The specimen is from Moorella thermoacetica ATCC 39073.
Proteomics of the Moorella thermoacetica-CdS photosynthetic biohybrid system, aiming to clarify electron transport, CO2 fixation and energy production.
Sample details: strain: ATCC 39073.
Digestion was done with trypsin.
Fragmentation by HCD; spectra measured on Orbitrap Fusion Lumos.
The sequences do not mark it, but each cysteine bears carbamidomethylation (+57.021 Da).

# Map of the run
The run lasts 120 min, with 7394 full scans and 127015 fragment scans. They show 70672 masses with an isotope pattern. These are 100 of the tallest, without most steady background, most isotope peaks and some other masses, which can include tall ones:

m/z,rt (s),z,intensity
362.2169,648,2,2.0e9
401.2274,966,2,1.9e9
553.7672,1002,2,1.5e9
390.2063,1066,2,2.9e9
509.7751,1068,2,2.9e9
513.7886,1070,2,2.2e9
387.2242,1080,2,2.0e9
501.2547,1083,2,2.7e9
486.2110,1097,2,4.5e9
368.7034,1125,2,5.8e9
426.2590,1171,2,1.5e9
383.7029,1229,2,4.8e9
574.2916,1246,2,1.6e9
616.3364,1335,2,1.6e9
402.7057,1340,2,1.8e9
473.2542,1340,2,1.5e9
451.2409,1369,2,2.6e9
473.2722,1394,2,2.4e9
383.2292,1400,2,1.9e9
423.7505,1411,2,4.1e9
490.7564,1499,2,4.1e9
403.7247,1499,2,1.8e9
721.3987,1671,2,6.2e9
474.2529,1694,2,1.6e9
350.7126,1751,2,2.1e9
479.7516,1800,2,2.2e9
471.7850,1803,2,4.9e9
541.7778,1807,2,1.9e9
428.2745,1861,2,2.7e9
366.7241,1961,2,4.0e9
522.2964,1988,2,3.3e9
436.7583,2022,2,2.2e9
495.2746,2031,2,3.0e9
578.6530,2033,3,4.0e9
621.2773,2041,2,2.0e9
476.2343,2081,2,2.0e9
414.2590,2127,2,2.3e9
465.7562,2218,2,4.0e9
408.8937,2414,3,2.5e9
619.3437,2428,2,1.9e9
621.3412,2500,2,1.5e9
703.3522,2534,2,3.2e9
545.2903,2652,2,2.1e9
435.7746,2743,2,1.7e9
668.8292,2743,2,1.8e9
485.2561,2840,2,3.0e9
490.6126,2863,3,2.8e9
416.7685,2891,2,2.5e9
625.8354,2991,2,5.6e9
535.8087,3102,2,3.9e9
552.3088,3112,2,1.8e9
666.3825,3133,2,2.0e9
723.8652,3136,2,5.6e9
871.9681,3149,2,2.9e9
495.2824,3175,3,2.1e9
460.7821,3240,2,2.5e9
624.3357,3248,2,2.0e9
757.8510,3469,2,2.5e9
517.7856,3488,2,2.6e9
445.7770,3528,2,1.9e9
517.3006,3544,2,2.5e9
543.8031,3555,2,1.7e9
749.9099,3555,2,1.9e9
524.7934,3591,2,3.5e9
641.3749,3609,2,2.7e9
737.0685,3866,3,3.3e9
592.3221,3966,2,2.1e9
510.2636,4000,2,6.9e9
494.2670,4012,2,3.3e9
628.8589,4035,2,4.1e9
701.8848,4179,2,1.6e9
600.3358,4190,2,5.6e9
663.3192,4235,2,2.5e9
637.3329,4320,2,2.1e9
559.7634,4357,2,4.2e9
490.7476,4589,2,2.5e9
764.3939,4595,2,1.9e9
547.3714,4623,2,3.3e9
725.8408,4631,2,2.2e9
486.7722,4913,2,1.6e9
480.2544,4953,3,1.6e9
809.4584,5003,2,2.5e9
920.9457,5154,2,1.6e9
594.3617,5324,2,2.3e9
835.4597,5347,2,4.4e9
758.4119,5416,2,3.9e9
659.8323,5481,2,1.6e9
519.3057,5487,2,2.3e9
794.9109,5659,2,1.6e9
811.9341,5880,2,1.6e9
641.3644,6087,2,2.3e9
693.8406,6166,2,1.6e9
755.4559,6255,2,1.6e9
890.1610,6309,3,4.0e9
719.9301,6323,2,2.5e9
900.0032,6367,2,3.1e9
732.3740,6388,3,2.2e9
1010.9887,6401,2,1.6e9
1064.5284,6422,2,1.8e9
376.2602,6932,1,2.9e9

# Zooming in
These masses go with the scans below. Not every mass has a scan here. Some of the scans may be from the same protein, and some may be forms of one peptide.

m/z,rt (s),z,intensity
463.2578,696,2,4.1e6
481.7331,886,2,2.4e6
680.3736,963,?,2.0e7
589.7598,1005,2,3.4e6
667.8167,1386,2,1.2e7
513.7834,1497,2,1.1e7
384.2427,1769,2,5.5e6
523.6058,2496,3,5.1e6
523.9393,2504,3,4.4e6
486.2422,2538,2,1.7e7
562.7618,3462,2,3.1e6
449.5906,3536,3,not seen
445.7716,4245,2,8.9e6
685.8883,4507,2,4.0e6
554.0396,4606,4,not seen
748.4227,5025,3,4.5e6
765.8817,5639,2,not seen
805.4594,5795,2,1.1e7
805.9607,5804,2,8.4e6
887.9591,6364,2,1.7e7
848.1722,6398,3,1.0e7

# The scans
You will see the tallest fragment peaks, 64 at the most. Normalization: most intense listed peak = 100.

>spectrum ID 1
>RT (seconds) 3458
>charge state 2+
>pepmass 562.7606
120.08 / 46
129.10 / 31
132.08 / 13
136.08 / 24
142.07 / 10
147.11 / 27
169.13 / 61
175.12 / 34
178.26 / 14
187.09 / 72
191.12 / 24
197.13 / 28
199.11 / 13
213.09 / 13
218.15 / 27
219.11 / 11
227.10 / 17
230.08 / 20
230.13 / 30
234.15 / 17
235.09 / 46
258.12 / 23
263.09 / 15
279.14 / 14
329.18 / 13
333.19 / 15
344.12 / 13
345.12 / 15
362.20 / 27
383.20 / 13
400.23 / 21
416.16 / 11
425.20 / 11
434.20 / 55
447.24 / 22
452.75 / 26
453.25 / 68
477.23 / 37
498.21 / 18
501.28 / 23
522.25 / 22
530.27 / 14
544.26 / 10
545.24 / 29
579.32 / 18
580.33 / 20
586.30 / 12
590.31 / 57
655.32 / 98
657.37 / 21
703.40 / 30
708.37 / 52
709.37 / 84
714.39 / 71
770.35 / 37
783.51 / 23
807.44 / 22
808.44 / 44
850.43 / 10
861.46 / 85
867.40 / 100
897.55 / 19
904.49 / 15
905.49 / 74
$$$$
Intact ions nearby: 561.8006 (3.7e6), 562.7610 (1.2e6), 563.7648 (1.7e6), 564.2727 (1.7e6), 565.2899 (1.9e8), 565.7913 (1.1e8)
Peak identities: 175.12 (y(1) +R), 655.32 (y(5)), 770.35 (y(6) +D), 867.40 (y(7) +P), 434.20 (y(7)++), 258.12 (b(2) +AW), 425.20 (y(7)-H2O++), 230.13 (a(2)), 136.08 (imm. Y)
ID: AWPDGPYYR
P(correct): 98%
Protein: tRNA pseudouridine synthase B (truB, Q2RJM2)
Looks chimeric with: FAPVELQYR/2 at m/z 561.80, with 219.11 (b(2)), 579.32 (y(4)), 657.37 (b(6)), 708.37 (y(5)), 807.44 (y(6)), 904.49 (y(7))

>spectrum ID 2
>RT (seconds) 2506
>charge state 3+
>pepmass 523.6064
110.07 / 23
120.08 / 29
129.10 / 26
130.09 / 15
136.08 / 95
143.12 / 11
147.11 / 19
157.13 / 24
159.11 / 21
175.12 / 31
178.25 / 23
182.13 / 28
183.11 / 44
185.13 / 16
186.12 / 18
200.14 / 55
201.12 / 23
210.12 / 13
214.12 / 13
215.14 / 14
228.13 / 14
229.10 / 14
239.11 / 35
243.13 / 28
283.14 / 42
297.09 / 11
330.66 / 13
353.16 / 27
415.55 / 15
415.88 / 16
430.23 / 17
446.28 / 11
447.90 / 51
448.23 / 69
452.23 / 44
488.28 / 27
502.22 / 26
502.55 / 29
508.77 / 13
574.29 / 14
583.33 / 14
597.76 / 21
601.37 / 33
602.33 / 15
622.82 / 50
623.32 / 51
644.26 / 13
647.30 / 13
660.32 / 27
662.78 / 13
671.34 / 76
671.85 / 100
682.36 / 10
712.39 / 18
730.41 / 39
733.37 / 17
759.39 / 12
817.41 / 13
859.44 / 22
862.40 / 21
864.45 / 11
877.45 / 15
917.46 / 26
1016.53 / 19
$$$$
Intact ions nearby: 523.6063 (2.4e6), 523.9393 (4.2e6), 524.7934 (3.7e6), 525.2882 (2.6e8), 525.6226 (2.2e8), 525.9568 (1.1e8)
Peak identities: 175.12 (y(1) +R), 660.32 (y(5)), 330.66 (y(5)++), 759.39 (y(6) +V), 917.46 (y(8) +SA), 1016.53 (y(9) +V), 508.77 (y(9)++), 574.29 (y(10)++ +M), 622.82 (y(11)++ +P), 415.55 (y(11)+++), 671.34 (y(12)++ +P), 447.90 (y(12)+++), 228.13 (b(2) +QV), 210.12 (b(2)-H2O), 200.14 (a(2)), 110.07 (imm. H), 136.08 (imm. Y), 415.88 (y(11)+++ isotope), 448.23 (y(12)+++ isotope), 623.32 (y(11)++ isotope), 671.85 (y(12)++ isotope)
ID: QVPPMVSAVHYQGR
P(correct): 99%
Protein: tRNA pseudouridine synthase B (truB, Q2RJM2)

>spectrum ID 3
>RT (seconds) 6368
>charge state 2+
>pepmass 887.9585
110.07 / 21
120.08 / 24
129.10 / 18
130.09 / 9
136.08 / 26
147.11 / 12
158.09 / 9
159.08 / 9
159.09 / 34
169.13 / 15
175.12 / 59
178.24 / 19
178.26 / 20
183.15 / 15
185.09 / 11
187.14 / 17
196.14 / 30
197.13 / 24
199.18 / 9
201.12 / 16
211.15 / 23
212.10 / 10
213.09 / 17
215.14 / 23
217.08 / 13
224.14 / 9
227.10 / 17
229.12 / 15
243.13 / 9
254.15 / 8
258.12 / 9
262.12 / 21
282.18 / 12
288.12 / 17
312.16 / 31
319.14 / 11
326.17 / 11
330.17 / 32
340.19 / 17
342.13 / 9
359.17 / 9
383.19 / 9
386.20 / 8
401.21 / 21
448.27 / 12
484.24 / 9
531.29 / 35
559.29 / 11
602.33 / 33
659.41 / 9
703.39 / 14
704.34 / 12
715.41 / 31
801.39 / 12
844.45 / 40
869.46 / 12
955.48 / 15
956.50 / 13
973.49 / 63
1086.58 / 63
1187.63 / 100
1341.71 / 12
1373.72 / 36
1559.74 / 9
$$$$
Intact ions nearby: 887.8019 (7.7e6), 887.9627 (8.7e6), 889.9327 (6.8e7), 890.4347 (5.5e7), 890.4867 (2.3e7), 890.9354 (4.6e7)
Peak identities: 175.12 (y(1) +R), 531.29 (y(5)), 602.33 (y(6) +A), 715.41 (y(7) +I), 844.45 (y(8) +E), 973.49 (y(9) +E), 1086.58 (y(10) +L), 1187.63 (y(11) +T), 1373.72 (y(12) +W), 215.14 (b(2) +LT), 330.17 (b(3) +D), 401.21 (b(4) +A), 158.09 (y(1)-NH3), 386.20 (y(3)-NH3), 955.48 (y(9)-H2O), 197.13 (b(2)-H2O), 312.16 (b(3)-H2O), 383.19 (b(4)-H2O), 187.14 (a(2)), 201.12 (internal ID-CO), 217.08 (internal TD), 229.12 (internal ID), 243.13 (internal LE), 258.12 (internal AW), 288.12 (internal TDA), 359.17 (internal AWT), 159.09 (imm. W)
ID: LTDAWTLEEIAGAIDR selected as M+1
P(correct): 99%
Protein: tRNA pseudouridine synthase B (truB, Q2RJM2)

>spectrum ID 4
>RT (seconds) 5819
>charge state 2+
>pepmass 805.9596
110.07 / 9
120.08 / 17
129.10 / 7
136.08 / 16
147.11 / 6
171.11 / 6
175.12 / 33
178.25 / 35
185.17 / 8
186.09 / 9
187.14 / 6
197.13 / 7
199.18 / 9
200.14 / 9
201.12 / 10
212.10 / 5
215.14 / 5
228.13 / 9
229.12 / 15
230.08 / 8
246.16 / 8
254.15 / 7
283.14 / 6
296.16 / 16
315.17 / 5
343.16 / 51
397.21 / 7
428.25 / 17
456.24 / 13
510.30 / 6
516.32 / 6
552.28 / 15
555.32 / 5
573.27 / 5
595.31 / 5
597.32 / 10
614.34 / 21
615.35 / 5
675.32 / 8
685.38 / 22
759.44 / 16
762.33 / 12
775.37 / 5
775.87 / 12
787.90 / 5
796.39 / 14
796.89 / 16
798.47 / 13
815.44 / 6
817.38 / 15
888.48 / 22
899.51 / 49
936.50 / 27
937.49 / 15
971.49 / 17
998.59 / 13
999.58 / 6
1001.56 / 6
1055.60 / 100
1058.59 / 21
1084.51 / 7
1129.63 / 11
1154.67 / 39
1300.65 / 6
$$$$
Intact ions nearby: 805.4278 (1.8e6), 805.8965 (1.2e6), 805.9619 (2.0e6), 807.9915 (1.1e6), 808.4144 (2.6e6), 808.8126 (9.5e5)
Peak identities: 175.12 (y(1) +R), 614.34 (y(5)), 685.38 (y(6) +A), 798.47 (y(7) +I), 899.51 (y(8) +T), 998.59 (y(9) +V), 1055.60 (y(10) +G), 1154.67 (y(11) +V), 229.12 (b(2) +LD), 343.16 (b(3) +N), 456.24 (b(4) +L), 555.32 (b(5) +V), 597.32 (y(5)-NH3), 595.31 (b(6)-NH3), 201.12 (a(2)), 315.17 (a(3)), 428.25 (a(4)), 187.14 (internal TI-CO), 197.13 (internal TI-H2O), 200.14 (internal NL-CO), 215.14 (internal TI), 228.13 (internal NL), 230.08 (internal DN), 254.15 (internal PGV)
ID: LDNLVGVTIAPGVWR selected as M+1
P(correct): 99%
Protein: DUF2889 domain-containing protein (Moth_2400, Q2RFV7)

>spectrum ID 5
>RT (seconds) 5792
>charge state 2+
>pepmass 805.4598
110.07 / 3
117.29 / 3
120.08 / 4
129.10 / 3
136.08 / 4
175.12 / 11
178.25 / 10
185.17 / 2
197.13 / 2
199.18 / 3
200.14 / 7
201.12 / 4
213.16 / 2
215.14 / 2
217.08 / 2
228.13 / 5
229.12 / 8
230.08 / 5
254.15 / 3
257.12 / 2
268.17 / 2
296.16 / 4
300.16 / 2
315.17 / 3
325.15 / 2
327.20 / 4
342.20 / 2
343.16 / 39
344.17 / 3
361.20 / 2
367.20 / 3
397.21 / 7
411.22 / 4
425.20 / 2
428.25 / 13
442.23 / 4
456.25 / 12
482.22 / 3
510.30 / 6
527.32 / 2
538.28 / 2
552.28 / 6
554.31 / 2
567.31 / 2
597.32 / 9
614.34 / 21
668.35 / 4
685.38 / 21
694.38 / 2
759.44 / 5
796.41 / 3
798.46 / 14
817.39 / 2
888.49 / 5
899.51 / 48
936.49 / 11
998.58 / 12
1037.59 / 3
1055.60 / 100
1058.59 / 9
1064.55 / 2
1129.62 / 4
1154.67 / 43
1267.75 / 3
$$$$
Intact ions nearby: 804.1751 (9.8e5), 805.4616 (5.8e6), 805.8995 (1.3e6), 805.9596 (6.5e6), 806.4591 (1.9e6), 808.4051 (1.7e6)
Peak identities: 175.12 (y(1) +R), 361.20 (y(2) +W), 614.34 (y(5) +PGV), 685.38 (y(6) +A), 798.46 (y(7) +I), 899.51 (y(8) +T), 998.58 (y(9) +V), 1055.60 (y(10) +G), 1154.67 (y(11) +V), 1267.75 (y(12) +L), 229.12 (b(2) +LD), 343.16 (b(3) +N), 456.25 (b(4) +L), 344.17 (y(2)-NH3), 597.32 (y(5)-NH3), 668.35 (y(6)-NH3), 1037.59 (y(10)-H2O), 325.15 (b(3)-H2O), 694.38 (b(7)-NH3), 201.12 (a(2)), 315.17 (a(3)), 428.25 (a(4)), 185.17 (internal LV-CO), 197.13 (internal TI-H2O), 200.14 (internal NL-CO), 213.16 (internal LV), 215.14 (internal TI), 228.13 (internal NL), 230.08 (internal DN), 254.15 (internal PGV), 327.20 (internal NLV)
ID: LDNLVGVTIAPGVWR
P(correct): 99%
Protein: DUF2889 domain-containing protein (Moth_2400, Q2RFV7)

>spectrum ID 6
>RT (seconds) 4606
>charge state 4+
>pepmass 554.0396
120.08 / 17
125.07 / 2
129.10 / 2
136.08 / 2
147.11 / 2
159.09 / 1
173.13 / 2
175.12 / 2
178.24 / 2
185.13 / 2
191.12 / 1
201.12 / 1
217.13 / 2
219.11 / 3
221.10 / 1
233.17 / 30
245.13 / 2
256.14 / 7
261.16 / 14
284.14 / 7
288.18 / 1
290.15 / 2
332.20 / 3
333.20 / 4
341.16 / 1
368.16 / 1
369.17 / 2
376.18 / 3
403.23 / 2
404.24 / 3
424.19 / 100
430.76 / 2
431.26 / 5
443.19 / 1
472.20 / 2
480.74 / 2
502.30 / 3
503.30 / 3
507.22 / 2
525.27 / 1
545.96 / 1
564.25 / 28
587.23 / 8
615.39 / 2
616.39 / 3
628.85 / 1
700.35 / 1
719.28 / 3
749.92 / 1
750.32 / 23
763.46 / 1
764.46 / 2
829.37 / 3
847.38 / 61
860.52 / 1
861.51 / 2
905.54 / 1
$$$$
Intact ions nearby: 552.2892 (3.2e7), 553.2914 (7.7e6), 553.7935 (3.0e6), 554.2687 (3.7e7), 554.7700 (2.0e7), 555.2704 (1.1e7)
Peak identities: 175.12 (y(1) +R), 290.15 (y(2) +D), 628.85 (y(11)++), 749.92 (y(13)++ +EI), 545.96 (y(14)+++ +H), 700.35 (y(18)+++), 120.08 (imm. F)
ID: LNDSFHEIALTLEVRPSDR selected as M+1
P(correct): 50%
Close rivals: another sequence or form, probability 50%
Protein: DUF2889 domain-containing protein (Moth_2400, Q2RFV7), if the peptide is right

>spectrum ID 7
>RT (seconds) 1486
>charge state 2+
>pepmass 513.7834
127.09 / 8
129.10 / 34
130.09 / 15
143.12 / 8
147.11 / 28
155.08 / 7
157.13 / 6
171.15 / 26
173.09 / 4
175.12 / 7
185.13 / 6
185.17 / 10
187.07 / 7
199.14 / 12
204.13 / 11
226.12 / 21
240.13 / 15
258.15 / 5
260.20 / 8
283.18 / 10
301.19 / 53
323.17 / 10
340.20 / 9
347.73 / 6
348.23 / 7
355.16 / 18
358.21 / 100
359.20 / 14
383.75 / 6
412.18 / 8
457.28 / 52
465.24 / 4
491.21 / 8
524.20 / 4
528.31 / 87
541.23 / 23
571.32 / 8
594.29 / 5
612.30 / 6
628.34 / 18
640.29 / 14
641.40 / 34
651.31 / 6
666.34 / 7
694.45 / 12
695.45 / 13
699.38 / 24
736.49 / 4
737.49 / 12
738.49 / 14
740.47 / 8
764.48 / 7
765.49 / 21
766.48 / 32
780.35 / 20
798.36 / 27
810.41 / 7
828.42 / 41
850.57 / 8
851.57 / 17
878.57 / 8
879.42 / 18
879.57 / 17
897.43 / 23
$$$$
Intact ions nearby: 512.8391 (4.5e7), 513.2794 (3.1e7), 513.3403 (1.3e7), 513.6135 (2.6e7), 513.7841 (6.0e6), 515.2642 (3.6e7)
Peak identities: 175.12 (y(1) +R), 571.32 (y(5)), 628.34 (y(6) +G), 699.38 (y(7) +A), 828.42 (y(8) +E), 199.14 (b(2) +VV), 810.41 (y(8)-H2O), 171.15 (a(2))
ID: VVEAGPDAIR
P(correct): 90%
Protein: DUF2889 domain-containing protein (Moth_2400, Q2RFV7)
Looks chimeric with: EKPQEGEVIAVGPGK/3 at m/z 513.28, with 147.11 (y(1)), 204.13 (y(2)), 258.15 (b(2)), 301.19 (y(3)), 358.21 (y(4)), 457.28 (y(5)), 528.31 (y(6)), 612.30 (b(5)), 641.40 (y(7)), 740.47 (y(8)), 798.36 (b(7)), 897.43 (b(8))

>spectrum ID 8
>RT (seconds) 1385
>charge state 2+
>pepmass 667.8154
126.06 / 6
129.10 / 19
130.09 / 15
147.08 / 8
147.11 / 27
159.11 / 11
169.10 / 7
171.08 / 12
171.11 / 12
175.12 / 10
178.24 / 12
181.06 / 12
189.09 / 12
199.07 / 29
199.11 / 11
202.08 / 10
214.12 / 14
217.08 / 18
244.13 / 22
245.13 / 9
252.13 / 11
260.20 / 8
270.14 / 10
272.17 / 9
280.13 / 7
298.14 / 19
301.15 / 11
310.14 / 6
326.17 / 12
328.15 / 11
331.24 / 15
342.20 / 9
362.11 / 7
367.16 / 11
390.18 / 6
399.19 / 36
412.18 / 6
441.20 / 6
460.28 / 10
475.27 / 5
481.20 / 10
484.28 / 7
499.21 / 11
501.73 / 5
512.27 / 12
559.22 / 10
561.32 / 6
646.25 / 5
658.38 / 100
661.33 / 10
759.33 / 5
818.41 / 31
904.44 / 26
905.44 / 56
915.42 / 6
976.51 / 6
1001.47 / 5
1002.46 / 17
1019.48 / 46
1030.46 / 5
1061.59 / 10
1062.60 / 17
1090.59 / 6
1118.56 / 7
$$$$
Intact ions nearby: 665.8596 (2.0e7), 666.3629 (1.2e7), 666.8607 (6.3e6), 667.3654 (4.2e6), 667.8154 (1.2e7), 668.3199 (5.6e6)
Peak identities: 147.11 (y(1) +K), 260.20 (y(2) +I), 331.24 (y(3) +A), 460.28 (y(4) +E), 561.32 (y(5) +T), 658.38 (y(6) +P), 818.41 (y(7) +C), 905.44 (y(8) +S), 1019.48 (y(9) +N), 1118.56 (y(10) +V), 217.08 (b(2) +ES), 129.10 (y(1)-H2O), 130.09 (y(1)-NH3), 1001.47 (y(9)-H2O), 1002.46 (y(9)-NH3), 501.73 (y(9)-NH3++), 199.07 (b(2)-H2O), 298.14 (b(3)-H2O), 412.18 (b(4)-H2O), 499.21 (b(5)-H2O), 189.09 (a(2)), 171.11 (internal PT-CO), 199.11 (internal PT), 202.08 (internal NS), 214.12 (internal VN), 301.15 (internal SVN), 310.14 (internal PTE-H2O), 328.15 (internal PTE), 362.11 (internal NSC), 399.19 (internal PTEA), 512.27 (internal PTEAI)
ID: ESVNSCPTEAIK
P(correct): 99%
Protein: Ferredoxin (Moth_1832, Q2RHF7)

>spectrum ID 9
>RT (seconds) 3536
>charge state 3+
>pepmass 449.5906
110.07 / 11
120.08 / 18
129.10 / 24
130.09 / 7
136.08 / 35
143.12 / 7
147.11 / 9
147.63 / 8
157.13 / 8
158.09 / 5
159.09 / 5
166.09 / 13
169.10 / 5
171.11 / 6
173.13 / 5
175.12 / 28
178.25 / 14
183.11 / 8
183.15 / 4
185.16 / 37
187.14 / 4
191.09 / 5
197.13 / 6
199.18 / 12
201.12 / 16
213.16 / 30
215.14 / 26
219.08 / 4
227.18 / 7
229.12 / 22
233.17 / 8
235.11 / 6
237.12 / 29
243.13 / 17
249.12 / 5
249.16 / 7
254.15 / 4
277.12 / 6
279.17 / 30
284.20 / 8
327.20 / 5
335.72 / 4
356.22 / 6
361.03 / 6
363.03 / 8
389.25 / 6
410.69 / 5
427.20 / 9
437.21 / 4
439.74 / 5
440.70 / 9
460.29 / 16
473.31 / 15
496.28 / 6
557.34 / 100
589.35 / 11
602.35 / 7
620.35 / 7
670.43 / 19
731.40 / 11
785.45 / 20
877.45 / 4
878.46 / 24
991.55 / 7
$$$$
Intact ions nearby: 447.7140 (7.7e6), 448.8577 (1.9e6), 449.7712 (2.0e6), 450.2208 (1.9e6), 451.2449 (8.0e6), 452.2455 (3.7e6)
Peak identities: 147.11 (y(1) +K), 473.31 (y(4) +PTK), 602.35 (y(5) +E), 731.40 (y(6) +E), 878.46 (y(7) +F), 439.74 (y(7)++), 991.55 (y(8) +L), 496.28 (y(8)++), 243.13 (b(2) +LE), 356.22 (b(3) +L), 129.10 (y(1)-H2O), 130.09 (y(1)-NH3), 215.14 (a(2)), 120.08 (imm. F)
ID: LELLFEEPTKK
P(correct): 99%
Protein: Uncharacterized protein (Moth_0314, Q2RLP1)
Looks chimeric with: LDLPAITR/2 at m/z 449.77, with 175.12 (y(1)), 229.12 (b(2)), 389.25 (y(3)), 460.29 (y(4)), 557.34 (y(5)), 670.43 (y(6)), 785.45 (y(7))

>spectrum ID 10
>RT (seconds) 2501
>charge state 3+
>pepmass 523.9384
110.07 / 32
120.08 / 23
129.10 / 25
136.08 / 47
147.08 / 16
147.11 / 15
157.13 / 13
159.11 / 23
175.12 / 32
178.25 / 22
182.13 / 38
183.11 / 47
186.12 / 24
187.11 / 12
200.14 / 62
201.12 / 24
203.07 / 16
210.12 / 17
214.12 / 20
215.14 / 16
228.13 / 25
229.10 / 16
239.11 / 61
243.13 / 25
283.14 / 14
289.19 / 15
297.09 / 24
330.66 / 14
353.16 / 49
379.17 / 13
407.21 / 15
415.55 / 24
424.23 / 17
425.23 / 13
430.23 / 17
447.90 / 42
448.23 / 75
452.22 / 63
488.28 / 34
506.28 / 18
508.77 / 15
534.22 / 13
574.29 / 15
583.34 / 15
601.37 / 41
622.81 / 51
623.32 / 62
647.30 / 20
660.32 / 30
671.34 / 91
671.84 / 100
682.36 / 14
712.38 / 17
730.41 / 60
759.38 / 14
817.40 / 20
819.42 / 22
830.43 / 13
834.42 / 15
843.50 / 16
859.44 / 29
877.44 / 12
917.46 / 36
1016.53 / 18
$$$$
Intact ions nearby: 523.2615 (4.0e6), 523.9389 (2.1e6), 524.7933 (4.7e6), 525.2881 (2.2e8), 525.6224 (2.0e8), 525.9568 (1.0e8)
Peak identities: 175.12 (y(1) +R), 660.32 (y(5)), 330.66 (y(5)++), 759.38 (y(6) +V), 830.43 (y(7) +A), 917.46 (y(8) +S), 1016.53 (y(9) +V), 508.77 (y(9)++), 574.29 (y(10)++ +M), 622.81 (y(11)++ +P), 415.55 (y(11)+++), 671.34 (y(12)++ +P), 447.90 (y(12)+++), 228.13 (b(2) +QV), 407.21 (y(7)-NH3++), 210.12 (b(2)-H2O), 200.14 (a(2)), 110.07 (imm. H), 136.08 (imm. Y), 448.23 (y(12)+++ isotope), 623.32 (y(11)++ isotope), 671.84 (y(12)++ isotope)
ID: QVPPMVSAVHYQGR selected as M+1
P(correct): 99%
Protein: tRNA pseudouridine synthase B (truB, Q2RJM2)

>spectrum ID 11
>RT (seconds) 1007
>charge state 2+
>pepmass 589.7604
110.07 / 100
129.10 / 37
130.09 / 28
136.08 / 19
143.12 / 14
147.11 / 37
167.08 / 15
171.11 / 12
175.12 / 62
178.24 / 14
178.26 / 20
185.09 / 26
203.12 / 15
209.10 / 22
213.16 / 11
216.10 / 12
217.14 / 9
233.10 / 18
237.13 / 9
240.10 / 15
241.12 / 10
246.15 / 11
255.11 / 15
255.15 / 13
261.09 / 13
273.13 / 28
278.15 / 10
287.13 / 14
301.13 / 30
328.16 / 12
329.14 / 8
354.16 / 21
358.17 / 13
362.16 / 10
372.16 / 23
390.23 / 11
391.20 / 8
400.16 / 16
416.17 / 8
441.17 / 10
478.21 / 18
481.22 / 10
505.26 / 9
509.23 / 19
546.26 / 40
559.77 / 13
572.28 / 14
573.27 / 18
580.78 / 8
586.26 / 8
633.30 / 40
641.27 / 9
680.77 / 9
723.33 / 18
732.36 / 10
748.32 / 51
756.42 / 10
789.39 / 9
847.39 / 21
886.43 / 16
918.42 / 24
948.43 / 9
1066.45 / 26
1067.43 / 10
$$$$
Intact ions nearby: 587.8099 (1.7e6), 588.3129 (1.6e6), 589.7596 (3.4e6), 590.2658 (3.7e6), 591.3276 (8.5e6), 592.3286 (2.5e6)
Peak identities: 175.12 (y(1) +R), 246.15 (y(2) +A), 546.26 (y(5) +GNE), 633.30 (y(6) +S), 748.32 (y(7) +D), 847.39 (y(8) +V), 918.42 (y(9) +A), 261.09 (b(2) +EM), 358.17 (y(3)-NH3), 233.10 (a(2))
ID: EMAVDSGNEAR
P(correct): 99%
Protein: Uncharacterized protein (Moth_0314, Q2RLP1)

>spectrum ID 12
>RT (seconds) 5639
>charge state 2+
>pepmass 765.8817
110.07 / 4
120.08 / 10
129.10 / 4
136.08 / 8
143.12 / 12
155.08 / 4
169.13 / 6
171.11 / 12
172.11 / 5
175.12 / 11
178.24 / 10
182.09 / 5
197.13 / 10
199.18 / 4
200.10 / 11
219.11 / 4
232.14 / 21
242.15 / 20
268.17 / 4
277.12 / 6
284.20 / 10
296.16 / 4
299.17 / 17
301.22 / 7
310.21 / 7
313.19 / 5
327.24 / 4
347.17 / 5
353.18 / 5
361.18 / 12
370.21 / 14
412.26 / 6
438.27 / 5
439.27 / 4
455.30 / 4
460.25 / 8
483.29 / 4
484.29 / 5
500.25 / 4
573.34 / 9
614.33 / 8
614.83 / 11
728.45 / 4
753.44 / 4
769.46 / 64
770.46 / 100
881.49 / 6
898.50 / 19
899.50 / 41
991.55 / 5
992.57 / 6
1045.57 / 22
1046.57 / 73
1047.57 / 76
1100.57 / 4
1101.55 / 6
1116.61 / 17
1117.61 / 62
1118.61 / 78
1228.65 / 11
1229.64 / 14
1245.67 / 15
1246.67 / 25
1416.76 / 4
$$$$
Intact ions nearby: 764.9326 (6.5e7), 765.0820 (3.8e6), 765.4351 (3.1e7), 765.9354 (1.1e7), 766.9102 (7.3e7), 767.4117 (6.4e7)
Peak identities: no ion series assigned
ID: no peptide assigned
Part of the spectrum fits: LGIQAFEPVLVEGR/2 at m/z 764.43, with 171.11 (b(2)), 175.12 (y(1)), 232.14 (y(2)), 284.20 (b(3)), 361.18 (y(3)), 412.26 (b(4)), 460.25 (y(4)), 483.29 (b(5)), 769.46 (y(7)), 898.50 (y(8)), 1045.57 (y(9)), 1116.61 (y(10))

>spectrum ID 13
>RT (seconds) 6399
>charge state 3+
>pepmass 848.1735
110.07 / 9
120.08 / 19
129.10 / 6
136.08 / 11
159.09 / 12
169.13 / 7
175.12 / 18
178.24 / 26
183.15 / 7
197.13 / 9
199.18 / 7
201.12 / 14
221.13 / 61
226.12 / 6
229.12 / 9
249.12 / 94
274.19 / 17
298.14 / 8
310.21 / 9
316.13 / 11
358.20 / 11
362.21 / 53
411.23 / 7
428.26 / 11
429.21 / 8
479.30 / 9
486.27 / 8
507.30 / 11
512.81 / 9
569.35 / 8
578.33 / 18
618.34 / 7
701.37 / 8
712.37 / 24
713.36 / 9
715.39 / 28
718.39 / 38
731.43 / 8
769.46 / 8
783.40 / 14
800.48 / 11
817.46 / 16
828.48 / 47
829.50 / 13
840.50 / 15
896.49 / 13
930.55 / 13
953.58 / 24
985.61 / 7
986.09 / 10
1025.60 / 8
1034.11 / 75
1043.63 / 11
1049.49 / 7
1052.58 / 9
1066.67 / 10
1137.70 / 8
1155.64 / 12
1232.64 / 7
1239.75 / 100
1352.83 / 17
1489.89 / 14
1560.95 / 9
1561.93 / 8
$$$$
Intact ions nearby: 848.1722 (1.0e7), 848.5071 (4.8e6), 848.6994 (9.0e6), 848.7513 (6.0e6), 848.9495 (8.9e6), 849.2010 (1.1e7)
Peak identities: 175.12 (y(1) +R), 718.39 (y(6)), 817.46 (y(7) +V), 930.55 (y(8) +I), 1043.63 (y(9) +I), 1239.75 (y(11) +PV), 1352.83 (y(12) +L), 1489.89 (y(13) +H), 1034.11 (y(20)++), 249.12 (b(2) +TF), 362.21 (b(3) +L), 701.37 (y(6)-NH3), 221.13 (a(2)), 169.13 (internal PV-CO), 197.13 (internal PV), 310.21 (internal LPV), 507.30 (internal PPAAGL), 110.07 (imm. H), 120.08 (imm. F)
ID: TFLLPPAAGLAHLPVIIVPGEFIR selected as M+1
P(correct): 99%
Protein: tRNA pseudouridine synthase B (truB, Q2RJM2)

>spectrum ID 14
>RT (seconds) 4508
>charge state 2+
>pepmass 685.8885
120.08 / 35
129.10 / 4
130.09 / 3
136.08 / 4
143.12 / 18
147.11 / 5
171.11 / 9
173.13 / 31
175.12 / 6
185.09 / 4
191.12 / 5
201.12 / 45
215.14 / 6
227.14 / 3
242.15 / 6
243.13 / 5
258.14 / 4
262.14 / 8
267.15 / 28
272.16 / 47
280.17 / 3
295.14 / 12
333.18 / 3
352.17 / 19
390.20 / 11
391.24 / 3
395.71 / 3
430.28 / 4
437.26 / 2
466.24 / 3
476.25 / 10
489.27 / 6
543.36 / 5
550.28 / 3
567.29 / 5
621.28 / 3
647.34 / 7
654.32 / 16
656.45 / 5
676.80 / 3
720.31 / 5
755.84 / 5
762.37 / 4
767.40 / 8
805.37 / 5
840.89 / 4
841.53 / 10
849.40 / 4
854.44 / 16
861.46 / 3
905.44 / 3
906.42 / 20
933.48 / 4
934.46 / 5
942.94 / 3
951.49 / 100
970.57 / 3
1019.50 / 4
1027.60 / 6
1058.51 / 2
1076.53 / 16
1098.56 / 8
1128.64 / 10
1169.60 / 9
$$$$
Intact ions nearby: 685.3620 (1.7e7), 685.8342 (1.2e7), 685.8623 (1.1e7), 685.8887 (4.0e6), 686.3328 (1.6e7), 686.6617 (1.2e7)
Peak identities: 175.12 (y(1) +R), 430.28 (y(4) +ALA), 543.36 (y(5) +L), 656.45 (y(6) +L), 841.53 (y(8) +GQ), 970.57 (y(9) +E), 1027.60 (y(10) +G), 1128.64 (y(11) +T), 243.13 (b(2) +LE), 215.14 (a(2))
ID: LETGEGQLLALAR
P(correct): 90%
Protein: tRNA pseudouridine synthase B (truB, Q2RJM2)
Looks chimeric with: SLAFPSISTGAYR/2 at m/z 685.36, with 201.12 (b(2)), 272.16 (b(3)), 466.24 (y(4)), 567.29 (y(5)), 654.32 (y(6)), 767.40 (y(7)), 854.44 (y(8)), 951.49 (y(9)), 1098.56 (y(10)), 1169.60 (y(11))

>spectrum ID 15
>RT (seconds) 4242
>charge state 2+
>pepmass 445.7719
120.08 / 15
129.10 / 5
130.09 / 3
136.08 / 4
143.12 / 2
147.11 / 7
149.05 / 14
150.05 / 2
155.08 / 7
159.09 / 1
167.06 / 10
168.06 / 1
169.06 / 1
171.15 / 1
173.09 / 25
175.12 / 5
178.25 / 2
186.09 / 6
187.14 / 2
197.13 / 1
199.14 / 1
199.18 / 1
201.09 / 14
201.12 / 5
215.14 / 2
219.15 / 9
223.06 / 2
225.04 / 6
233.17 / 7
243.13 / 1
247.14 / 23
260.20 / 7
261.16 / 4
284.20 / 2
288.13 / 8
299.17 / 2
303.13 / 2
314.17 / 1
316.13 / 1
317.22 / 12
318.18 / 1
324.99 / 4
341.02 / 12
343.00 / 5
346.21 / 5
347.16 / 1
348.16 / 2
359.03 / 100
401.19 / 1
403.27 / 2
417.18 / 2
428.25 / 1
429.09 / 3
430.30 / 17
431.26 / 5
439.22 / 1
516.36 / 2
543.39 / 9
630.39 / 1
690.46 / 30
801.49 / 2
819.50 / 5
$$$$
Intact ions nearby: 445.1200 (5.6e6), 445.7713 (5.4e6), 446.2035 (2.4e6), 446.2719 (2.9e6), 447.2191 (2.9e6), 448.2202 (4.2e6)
Peak identities: 147.11 (y(1) +K), 260.20 (y(2) +L), 317.22 (y(3) +G), 430.30 (y(4) +L), 543.39 (y(5) +I), 690.46 (y(6) +F), 819.50 (y(7) +E), 201.09 (b(2) +AE), 348.16 (b(3) +F), 129.10 (y(1)-H2O), 130.09 (y(1)-NH3), 801.49 (y(7)-H2O), 173.09 (a(2)), 284.20 (internal ILG), 431.26 (internal FILG), 120.08 (imm. F)
ID: AEFILGLK
P(correct): 99%
Protein: tRNA pseudouridine synthase B (truB, Q2RJM2)

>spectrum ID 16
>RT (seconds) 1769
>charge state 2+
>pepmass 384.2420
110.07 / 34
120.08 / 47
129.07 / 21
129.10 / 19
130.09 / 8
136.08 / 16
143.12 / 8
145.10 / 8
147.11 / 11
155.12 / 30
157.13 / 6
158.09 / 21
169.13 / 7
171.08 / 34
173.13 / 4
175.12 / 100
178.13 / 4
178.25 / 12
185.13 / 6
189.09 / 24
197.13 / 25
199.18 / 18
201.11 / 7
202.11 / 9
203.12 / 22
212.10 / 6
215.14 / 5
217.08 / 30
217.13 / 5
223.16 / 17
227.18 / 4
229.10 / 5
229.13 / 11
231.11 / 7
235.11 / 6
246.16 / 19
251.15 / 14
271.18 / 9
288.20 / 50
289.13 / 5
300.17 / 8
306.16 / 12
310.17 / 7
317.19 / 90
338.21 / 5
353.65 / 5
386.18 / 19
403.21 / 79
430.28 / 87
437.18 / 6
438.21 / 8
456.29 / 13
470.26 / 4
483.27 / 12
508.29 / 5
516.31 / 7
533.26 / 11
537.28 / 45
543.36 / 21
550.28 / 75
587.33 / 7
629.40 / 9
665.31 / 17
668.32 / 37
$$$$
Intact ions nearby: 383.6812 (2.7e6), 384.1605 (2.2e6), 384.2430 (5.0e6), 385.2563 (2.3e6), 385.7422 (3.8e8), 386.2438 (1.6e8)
Relative to scan 14, the neutral mass is about 603.29 Da lighter. Shared peaks include that scan's y(1), y(4) and y(5).
Peak identities: 175.12 (y(1) +R), 246.16 (y(2) +A), 430.28 (y(4) +AL), 543.36 (y(5) +L), 338.21 (b(3) +[Gln->pyro-Glu]-QLL), 158.09 (y(1)-NH3), 229.13 (y(2)-NH3), 197.13 (a(2))
ID: [Gln->pyro-Glu]-QLLALAR
P(correct): 70%
Close rivals: [Gln->pyro-Glu]-QLIAIAR, probability 20%; [Gln->pyro-Glu]-QLIIAAR, probability 5%
Protein: tRNA pseudouridine synthase B (truB, Q2RJM2)

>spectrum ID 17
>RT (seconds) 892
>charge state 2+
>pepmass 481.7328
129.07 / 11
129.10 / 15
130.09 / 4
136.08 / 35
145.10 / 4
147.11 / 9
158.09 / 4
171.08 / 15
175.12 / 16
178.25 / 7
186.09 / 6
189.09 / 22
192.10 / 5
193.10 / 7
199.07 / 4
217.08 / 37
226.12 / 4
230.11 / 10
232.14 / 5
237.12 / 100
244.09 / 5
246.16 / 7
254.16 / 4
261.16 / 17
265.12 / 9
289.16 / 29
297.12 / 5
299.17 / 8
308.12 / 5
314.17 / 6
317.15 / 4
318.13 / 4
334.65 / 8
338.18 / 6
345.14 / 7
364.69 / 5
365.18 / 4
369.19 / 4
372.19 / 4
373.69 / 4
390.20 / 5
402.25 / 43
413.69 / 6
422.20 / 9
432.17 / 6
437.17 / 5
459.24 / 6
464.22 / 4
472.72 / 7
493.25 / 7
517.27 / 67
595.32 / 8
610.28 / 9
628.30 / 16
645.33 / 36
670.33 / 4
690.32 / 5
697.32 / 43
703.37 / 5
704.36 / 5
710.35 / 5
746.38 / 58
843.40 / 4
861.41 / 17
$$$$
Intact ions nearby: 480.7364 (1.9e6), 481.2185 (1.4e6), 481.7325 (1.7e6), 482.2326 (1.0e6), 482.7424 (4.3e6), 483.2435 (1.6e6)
Peak identities: 175.12 (y(1) +R), 232.14 (y(2) +G), 289.16 (y(3) +G), 402.25 (y(4) +L), 517.27 (y(5) +D), 645.33 (y(6) +Q), 746.38 (y(7) +T), 373.69 (y(7)++), 861.41 (y(8) +D), 217.08 (b(2) +TD), 318.13 (b(3) +T), 158.09 (y(1)-NH3), 628.30 (y(6)-NH3), 314.17 (y(6)-H2O++), 364.69 (y(7)-H2O++), 365.18 (y(7)-NH3++), 843.40 (y(8)-H2O), 422.20 (y(8)-H2O++), 199.07 (b(2)-H2O), 189.09 (a(2)), 472.72 (p-H2O++), 230.11 (internal TQ), 244.09 (internal QD), 345.14 (internal DTQ)
ID: TDTQDLGGR
P(correct): 99%
Protein: tRNA pseudouridine synthase B (truB, Q2RJM2)

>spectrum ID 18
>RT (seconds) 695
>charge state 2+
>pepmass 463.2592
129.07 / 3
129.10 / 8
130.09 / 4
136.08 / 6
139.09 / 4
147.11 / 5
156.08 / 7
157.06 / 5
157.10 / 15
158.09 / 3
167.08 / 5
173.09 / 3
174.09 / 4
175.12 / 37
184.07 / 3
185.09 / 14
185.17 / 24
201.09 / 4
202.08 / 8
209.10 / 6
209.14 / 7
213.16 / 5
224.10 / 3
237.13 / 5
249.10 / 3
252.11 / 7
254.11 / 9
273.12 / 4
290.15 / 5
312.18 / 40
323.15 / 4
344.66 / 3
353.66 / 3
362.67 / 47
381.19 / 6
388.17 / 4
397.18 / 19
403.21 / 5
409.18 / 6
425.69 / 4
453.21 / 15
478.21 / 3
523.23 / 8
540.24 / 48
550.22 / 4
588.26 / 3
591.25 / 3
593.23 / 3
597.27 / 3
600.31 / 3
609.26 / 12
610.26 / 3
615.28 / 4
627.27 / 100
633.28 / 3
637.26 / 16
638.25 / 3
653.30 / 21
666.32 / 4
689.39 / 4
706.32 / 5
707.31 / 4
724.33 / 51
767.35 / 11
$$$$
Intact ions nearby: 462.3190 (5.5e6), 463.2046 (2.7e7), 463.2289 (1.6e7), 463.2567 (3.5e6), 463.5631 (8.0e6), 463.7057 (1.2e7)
Peak identities: no ion series assigned
ID: no peptide assigned

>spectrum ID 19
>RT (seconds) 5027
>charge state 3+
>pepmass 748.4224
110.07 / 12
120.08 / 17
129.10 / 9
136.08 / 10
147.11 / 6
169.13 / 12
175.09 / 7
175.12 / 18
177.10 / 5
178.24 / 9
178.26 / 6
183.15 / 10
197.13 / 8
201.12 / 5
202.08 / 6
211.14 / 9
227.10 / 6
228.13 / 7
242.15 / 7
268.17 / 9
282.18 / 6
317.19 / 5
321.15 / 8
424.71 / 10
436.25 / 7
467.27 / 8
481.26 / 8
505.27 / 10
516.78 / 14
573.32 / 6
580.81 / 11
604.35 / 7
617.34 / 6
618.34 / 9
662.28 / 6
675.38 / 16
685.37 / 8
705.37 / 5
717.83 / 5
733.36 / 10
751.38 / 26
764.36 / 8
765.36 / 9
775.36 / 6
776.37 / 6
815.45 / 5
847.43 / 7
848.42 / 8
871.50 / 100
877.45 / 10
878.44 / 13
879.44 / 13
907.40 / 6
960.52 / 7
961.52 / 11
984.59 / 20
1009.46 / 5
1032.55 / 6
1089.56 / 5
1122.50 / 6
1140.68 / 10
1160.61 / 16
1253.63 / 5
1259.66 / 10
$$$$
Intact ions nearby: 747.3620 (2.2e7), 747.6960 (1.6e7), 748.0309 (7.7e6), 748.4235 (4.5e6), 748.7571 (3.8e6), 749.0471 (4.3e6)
Peak identities: 175.12 (y(1) +R), 505.27 (y(5)), 604.35 (y(6) +V), 675.38 (y(7) +A), 871.50 (y(9) +PV), 436.25 (y(9)++), 984.59 (y(10) +L), 1140.68 (y(12) +GV), 751.38 (b(8)), 848.42 (b(9) +P), 424.71 (b(9)++), 961.52 (b(10) +L), 481.26 (b(10)++), 1032.55 (b(11) +A), 516.78 (b(11)++), 1160.61 (b(13) +AG), 580.81 (b(13)++), 1259.66 (b(14) +V), 618.34 (b(7)-H2O), 733.36 (b(8)-H2O), 169.13 (internal PV-CO), 183.15 (internal PL-CO), 197.13 (internal PV), 211.14 (internal PL), 228.13 (internal AGV), 268.17 (internal PVA), 282.18 (internal PLA), 110.07 (imm. H)
ID: IGHGGTLDPLAAGVLPVAVGTATR
P(correct): 99%
Protein: tRNA pseudouridine synthase B (truB, Q2RJM2)
Looks chimeric with: HPETGELLVAANTMIDDDAAR/3 at m/z 747.03, with 317.19 (y(3)), 662.28 (y(6)), 764.36 (b(7)), 775.36 (y(7)), 877.45 (b(8))

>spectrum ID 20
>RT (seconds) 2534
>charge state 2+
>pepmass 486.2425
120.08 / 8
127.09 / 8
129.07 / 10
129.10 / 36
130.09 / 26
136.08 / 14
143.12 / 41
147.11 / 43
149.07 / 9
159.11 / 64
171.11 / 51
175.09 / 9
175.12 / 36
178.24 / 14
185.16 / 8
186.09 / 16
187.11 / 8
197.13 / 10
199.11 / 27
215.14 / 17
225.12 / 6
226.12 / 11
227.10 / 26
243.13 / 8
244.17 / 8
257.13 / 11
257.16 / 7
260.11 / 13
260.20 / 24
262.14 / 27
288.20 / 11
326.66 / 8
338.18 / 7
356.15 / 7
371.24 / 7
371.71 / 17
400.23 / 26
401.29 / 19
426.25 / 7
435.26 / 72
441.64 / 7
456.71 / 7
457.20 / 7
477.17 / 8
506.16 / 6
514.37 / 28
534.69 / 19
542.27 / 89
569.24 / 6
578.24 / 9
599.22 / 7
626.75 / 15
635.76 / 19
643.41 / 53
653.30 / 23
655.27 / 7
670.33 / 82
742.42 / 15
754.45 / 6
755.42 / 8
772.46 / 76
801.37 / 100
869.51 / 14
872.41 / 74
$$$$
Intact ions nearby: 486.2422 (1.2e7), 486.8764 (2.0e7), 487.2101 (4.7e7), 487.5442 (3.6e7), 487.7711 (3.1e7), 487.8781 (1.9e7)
Peak identities: 175.12 (y(1) +R), 338.18 (y(2) +Y), 542.27 (y(4) +GF), 670.33 (y(5) +Q), 801.37 (y(6) +M), 872.41 (y(7) +A), 171.11 (b(2) +VA), 653.30 (y(5)-NH3), 143.12 (a(2)), 120.08 (imm. F), 136.08 (imm. Y)
ID: VAMQGFYR
P(correct): 99%
Protein: DUF2889 domain-containing protein (Moth_2400, Q2RFV7)

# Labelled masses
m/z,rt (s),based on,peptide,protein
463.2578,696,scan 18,not assigned,-
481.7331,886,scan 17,TDTQDLGGR,truB
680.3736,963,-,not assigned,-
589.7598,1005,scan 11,EMAVDSGNEAR,Uncharacterized protein (Q2RLP1)
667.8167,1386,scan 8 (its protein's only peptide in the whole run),ESVNSCPTEAIK,Ferredoxin (Q2RHF7) (rests on one peptide)
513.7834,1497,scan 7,VVEAGPDAIR,DUF2889 domain-containing protein (Q2RFV7)
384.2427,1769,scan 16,[Gln->pyro-Glu]-QLLALAR (I or L uncertain),truB
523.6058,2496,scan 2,QVPPMVSAVHYQGR,truB
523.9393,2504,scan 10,QVPPMVSAVHYQGR selected as M+1,truB
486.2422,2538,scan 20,VAMQGFYR,DUF2889 domain-containing protein (Q2RFV7)
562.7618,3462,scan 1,AWPDGPYYR,truB
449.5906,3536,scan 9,LELLFEEPTKK,Uncharacterized protein (Q2RLP1)
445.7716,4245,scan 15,AEFILGLK,truB
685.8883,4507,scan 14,LETGEGQLLALAR,truB
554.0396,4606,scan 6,LNDSFHEIALTLEVRPSDR selected as M+1 (only a guess),"DUF2889 domain-containing protein (Q2RFV7), if the peptide is right"
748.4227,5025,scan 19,IGHGGTLDPLAAGVLPVAVGTATR,truB
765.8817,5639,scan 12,not assigned,-
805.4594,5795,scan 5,LDNLVGVTIAPGVWR,DUF2889 domain-containing protein (Q2RFV7)
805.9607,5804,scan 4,LDNLVGVTIAPGVWR selected as M+1,DUF2889 domain-containing protein (Q2RFV7)
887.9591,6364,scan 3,LTDAWTLEEIAGAIDR selected as M+1,truB
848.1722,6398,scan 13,TFLLPPAAGLAHLPVIIVPGEFIR selected as M+1,truB

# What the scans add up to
- Scans 1, 2, 3, 10, 13, 14, 15, 16, 17 and 19: 9 peptides of tRNA pseudouridine synthase B (truB, Q2RJM2). These scans cover residues 32-55, 69-85, 113-126, 155-163, 206-221, 225-248 and 275-287 of its 305 residues.
- Scans 4, 5, 7 and 20: 3 peptides of DUF2889 domain-containing protein (Moth_2400, Q2RFV7). These scans cover residues 12-21, 68-82 and 107-114 of its 153 residues. Scan 6 may belong here too.
- Scans 9 and 11: 2 peptides of Uncharacterized protein (Moth_0314, Q2RLP1). These scans cover residues 162-172 and 189-199 of its 221 residues.